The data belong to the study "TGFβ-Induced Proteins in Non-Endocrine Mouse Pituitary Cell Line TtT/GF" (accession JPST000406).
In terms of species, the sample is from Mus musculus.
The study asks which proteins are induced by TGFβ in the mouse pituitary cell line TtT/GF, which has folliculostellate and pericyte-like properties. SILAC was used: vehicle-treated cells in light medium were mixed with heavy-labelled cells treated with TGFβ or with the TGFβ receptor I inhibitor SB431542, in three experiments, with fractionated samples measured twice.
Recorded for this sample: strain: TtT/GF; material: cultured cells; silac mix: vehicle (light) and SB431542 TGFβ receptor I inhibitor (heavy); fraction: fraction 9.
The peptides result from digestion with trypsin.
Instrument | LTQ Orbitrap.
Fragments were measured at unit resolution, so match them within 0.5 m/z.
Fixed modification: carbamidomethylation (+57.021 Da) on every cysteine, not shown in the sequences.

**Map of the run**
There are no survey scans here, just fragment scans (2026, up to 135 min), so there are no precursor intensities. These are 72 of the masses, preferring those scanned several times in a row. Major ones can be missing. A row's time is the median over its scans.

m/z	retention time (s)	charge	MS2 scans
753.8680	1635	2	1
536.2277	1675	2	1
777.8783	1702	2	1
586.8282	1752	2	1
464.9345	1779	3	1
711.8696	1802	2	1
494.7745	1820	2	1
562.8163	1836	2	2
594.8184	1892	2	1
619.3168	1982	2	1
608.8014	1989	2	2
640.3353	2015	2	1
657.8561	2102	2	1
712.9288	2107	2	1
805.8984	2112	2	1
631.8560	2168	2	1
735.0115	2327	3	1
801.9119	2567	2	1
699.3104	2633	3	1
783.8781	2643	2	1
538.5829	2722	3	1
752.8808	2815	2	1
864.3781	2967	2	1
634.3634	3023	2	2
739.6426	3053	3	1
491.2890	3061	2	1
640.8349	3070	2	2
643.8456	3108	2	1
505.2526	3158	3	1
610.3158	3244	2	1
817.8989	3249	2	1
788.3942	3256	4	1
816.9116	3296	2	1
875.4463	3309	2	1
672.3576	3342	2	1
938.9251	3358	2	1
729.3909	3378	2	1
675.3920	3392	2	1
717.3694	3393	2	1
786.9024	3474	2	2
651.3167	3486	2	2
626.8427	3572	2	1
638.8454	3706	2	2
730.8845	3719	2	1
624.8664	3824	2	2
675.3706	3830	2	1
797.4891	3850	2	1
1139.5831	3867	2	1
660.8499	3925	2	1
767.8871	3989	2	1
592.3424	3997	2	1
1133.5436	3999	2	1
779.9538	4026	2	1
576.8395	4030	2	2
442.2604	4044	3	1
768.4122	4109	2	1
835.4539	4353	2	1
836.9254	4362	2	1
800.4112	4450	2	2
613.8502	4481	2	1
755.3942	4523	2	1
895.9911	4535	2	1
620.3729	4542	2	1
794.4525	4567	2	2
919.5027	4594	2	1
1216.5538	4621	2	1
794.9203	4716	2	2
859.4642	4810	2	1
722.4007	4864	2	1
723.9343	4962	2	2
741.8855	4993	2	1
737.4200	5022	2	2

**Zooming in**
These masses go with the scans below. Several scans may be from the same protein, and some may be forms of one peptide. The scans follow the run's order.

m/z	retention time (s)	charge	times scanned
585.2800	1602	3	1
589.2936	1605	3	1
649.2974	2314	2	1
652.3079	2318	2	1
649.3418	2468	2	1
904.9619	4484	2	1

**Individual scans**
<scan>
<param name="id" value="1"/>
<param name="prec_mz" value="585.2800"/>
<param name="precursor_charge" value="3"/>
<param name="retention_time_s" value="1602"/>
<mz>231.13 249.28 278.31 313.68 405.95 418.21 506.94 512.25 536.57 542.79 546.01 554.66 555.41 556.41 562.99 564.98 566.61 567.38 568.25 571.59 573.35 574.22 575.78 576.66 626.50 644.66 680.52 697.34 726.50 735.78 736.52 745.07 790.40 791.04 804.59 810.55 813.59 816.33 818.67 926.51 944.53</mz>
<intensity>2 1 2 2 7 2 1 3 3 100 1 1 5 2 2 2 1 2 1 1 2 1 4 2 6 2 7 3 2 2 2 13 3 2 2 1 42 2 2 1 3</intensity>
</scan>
Plausible peptides:
* KHEAFESDLAAHQDR (very high, 99%)
From: Alpha-actinin-4 (Actn4, P57780) (or a close relative)
Interpreted peaks:
m/z 542.79: y14+++
m/z 813.59: y14++
m/z 745.07: y13++
m/z 405.95: y7++
m/z 626.50: y5
m/z 555.41: y4
m/z 697.34: y6
m/z 790.40: b14++
m/z 944.53: b8
m/z 418.21: y3
m/z 556.41: y4 M+1

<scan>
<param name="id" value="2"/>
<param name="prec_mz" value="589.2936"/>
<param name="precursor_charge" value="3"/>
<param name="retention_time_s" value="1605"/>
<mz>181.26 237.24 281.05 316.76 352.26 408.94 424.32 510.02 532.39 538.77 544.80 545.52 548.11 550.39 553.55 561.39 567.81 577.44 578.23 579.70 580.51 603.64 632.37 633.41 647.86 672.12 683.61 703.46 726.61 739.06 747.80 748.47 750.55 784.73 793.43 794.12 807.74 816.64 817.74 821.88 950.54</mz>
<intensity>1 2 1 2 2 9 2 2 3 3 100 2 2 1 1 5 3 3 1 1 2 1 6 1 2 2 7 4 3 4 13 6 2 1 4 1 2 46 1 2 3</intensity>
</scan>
Plausible peptides:
* K[Label:13C(6)]HEAFESDLAAHQDR[Label:13C(6)] (very high, 99%)
From: Alpha-actinin-4 (Actn4, P57780) (or a close relative)
Interpreted peaks:
m/z 544.80: y14+++
m/z 816.64: y14++
m/z 747.80: y13++
m/z 408.94: y7++
m/z 683.61: y12++
m/z 632.37: y5
m/z 748.47: b6
m/z 561.39: y4
m/z 793.43: b14++
m/z 703.46: y6
m/z 739.06: y13-H2O++
m/z 950.54: b8
m/z 532.39: b9++
m/z 567.81: b10++
m/z 316.76: y5++
m/z 633.41: y5 M+1

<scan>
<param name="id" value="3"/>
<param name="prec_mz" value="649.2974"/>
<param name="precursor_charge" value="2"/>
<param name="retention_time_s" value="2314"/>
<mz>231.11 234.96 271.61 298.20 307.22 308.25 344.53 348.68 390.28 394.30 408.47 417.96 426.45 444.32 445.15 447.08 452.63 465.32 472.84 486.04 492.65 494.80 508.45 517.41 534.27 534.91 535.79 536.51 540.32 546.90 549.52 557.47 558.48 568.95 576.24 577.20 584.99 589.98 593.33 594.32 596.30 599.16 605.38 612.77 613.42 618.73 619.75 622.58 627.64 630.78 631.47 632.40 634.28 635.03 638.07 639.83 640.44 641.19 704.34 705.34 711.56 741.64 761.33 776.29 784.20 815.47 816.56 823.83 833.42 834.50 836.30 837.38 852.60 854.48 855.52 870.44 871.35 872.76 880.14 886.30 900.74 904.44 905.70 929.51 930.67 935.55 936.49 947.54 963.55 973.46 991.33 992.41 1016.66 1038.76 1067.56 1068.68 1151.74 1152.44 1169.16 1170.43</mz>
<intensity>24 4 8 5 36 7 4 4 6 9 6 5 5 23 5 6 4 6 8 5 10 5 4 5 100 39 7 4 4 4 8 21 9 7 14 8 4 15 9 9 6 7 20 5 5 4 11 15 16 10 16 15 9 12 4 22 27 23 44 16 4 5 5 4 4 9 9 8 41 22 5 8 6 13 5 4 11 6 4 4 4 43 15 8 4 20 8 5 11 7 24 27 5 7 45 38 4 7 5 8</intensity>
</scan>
Plausible peptides:
* TEYAEFLHCK (very high, 99%)
From: Dynamin-1 (Dnm1, P39053) (or a close relative)
Interpreted peaks:
m/z 534.27: y8++
m/z 1067.56: y8
m/z 704.34: y5
m/z 904.44: y7
m/z 833.42: y6
m/z 1068.68: y8 M+1
m/z 307.22: y2
m/z 640.44: precursor-H2O++
m/z 991.33: b8
m/z 231.11: b2
m/z 444.32: y3
m/z 834.50: y6 M+1
m/z 705.34: y5 M+1
m/z 576.24: b5-H2O
m/z 854.48: b7
m/z 394.30: b3
m/z 973.46: b8-H2O
m/z 465.32: b4
m/z 445.15: y3 M+1
m/z 836.30: b7-H2O
m/z 855.52: b7 M+1
m/z 540.32: y4-NH3

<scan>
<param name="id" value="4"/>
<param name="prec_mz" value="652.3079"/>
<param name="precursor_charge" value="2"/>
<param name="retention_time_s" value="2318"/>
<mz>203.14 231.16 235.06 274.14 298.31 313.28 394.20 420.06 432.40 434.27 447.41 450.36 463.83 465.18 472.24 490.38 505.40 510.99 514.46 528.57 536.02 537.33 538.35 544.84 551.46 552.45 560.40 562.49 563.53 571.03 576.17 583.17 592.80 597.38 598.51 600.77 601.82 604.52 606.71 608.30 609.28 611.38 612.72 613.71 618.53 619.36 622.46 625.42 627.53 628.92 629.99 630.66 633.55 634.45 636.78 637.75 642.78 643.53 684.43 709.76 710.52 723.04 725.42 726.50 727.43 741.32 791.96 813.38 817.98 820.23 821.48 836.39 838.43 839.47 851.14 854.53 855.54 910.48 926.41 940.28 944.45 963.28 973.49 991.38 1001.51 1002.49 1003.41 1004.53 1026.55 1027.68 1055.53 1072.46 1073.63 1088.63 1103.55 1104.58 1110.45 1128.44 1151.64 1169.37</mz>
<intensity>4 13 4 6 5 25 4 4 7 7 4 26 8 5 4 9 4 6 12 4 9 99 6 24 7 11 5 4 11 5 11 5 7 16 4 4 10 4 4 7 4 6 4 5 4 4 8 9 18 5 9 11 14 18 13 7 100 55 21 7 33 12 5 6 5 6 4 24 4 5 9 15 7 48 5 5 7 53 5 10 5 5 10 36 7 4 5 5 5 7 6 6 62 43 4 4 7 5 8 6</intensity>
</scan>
Relative to scan 3, this peptide measures about 6.02 Da heavier. The peaks in common include scan 3's b2, b3 and b7. Shifted by that mass: scan 3's y2 to 313.28, y3 to 450.36, y5 to 710.52, y6 to 839.47, y7 to 910.48.
Plausible peptides:
* TEYAEFLHCK[Label:13C(6)] (very high, 99%)
From: Dynamin-1 (Dnm1, P39053) (or a close relative)
Interpreted peaks:
m/z 537.33: y8++
m/z 1073.63: y8
m/z 643.53: precursor-H2O++
m/z 910.48: y7
m/z 839.47: y6
m/z 710.52: y5
m/z 450.36: y3
m/z 313.28: y2
m/z 836.39: b7-H2O
m/z 231.16: b2
m/z 563.53: y4
m/z 601.82: y9++
m/z 973.49: b8-H2O
m/z 821.48: y6-H2O
m/z 1151.64: b9
m/z 432.40: y3-H2O
m/z 741.32: b6
m/z 1055.53: y8-H2O
m/z 854.53: b7
m/z 203.14: a2
m/z 394.20: b3

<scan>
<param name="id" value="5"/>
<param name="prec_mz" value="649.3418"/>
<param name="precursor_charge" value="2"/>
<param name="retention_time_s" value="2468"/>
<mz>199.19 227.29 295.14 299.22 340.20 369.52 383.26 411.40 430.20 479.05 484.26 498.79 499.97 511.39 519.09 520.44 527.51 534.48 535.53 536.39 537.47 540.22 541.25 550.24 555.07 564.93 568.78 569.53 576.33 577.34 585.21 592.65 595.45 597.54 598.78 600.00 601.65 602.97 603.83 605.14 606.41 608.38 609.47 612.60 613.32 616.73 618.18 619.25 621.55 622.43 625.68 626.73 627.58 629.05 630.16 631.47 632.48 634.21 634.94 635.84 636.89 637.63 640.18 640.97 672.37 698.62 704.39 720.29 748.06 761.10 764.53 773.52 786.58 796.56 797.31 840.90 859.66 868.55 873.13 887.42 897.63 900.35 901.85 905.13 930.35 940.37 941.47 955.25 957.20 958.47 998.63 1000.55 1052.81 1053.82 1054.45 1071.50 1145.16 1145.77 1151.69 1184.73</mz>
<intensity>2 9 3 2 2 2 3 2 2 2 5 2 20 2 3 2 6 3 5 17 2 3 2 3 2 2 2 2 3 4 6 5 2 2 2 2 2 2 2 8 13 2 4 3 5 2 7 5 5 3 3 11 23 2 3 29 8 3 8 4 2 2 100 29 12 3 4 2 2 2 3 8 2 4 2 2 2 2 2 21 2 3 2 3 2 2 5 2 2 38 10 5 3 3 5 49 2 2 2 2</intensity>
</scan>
Plausible peptides:
* ILIANTGMDTDK[Label:13C(6)] (very high, 99%)
From: T-complex protein 1 subunit beta (Cct2, P80314)
Interpreted peaks:
m/z 640.18: precursor-H2O++
m/z 1071.50: y10
m/z 958.47: y9
m/z 887.42: y8
m/z 536.39: y10++
m/z 672.37: y6
m/z 626.73: b6
m/z 227.29: b2
m/z 773.52: y7
m/z 941.47: y9-NH3
m/z 484.26: y4
m/z 609.47: b6-NH3
m/z 796.56: b8-H2O
m/z 340.20: b3
m/z 199.19: a2
m/z 411.40: b4

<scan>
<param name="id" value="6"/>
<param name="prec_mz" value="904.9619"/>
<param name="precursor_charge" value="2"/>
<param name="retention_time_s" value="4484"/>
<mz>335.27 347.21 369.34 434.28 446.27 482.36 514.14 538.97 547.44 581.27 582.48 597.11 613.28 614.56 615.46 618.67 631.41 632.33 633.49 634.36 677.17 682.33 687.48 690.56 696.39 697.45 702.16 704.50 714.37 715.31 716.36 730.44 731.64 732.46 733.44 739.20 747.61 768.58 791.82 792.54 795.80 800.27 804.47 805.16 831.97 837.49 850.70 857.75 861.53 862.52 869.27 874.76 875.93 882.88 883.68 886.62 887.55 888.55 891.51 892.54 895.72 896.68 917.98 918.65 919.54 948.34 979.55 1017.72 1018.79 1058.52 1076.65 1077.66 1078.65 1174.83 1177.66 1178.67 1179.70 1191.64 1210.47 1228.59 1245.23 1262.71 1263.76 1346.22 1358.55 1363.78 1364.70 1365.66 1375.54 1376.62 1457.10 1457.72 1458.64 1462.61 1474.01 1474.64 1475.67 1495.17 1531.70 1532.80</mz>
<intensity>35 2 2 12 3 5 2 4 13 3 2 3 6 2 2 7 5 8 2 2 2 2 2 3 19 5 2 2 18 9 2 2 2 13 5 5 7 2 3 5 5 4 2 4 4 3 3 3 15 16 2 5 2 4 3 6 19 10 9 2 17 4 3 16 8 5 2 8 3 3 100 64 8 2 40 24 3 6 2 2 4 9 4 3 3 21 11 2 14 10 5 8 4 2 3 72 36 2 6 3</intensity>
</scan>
Plausible peptides:
* AFQVWCVGNEALVGPR[Label:13C(6)] (very high, 99%)
From: Very-long-chain 3-oxoacyl-CoA reductase (Hsd17b12, O70503)
Interpreted peaks:
m/z 1474.64: b13
m/z 1177.66: y11
m/z 1475.67: b13 M+1
m/z 335.27: y3
m/z 1178.67: y11 M+1
m/z 1363.78: y12
m/z 918.65: y9
m/z 861.53: y8
m/z 547.44: y5
m/z 434.28: y4
m/z 1364.70: y12 M+1
m/z 1262.71: b11
m/z 891.51: b7
m/z 1457.72: b13-NH3
m/z 919.54: y9 M+1
m/z 1017.72: y10
m/z 632.33: b5
m/z 747.61: y7
m/z 1191.64: b10
m/z 1531.70: b14
m/z 792.54: b6
m/z 1458.64: b13-NH3 M+1
m/z 1263.76: b11 M+1
m/z 1018.79: y10 M+1
m/z 1532.80: b14 M+1
m/z 446.27: b4
m/z 892.54: b7 M+1
m/z 633.49: b5 M+1
m/z 615.46: b5-NH3
m/z 347.21: b3
m/z 730.44: y7-NH3

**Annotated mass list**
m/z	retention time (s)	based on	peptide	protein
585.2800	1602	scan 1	KHEAFESDLAAHQDR	Actn4 (or a close relative)
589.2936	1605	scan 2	K[Label:13C(6)]HEAFESDLAAHQDR[Label:13C(6)]	Actn4 (or a close relative)
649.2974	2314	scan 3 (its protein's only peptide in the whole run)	TEYAEFLHCK	Dnm1 (or a close relative) (rests on one peptide)
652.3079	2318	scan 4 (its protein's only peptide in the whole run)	TEYAEFLHCK[Label:13C(6)]	Dnm1 (or a close relative) (rests on one peptide)
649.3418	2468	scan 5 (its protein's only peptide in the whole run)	ILIANTGMDTDK[Label:13C(6)]	Cct2 (rests on one peptide)
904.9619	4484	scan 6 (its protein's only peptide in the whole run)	AFQVWCVGNEALVGPR[Label:13C(6)]	Hsd17b12 (rests on one peptide)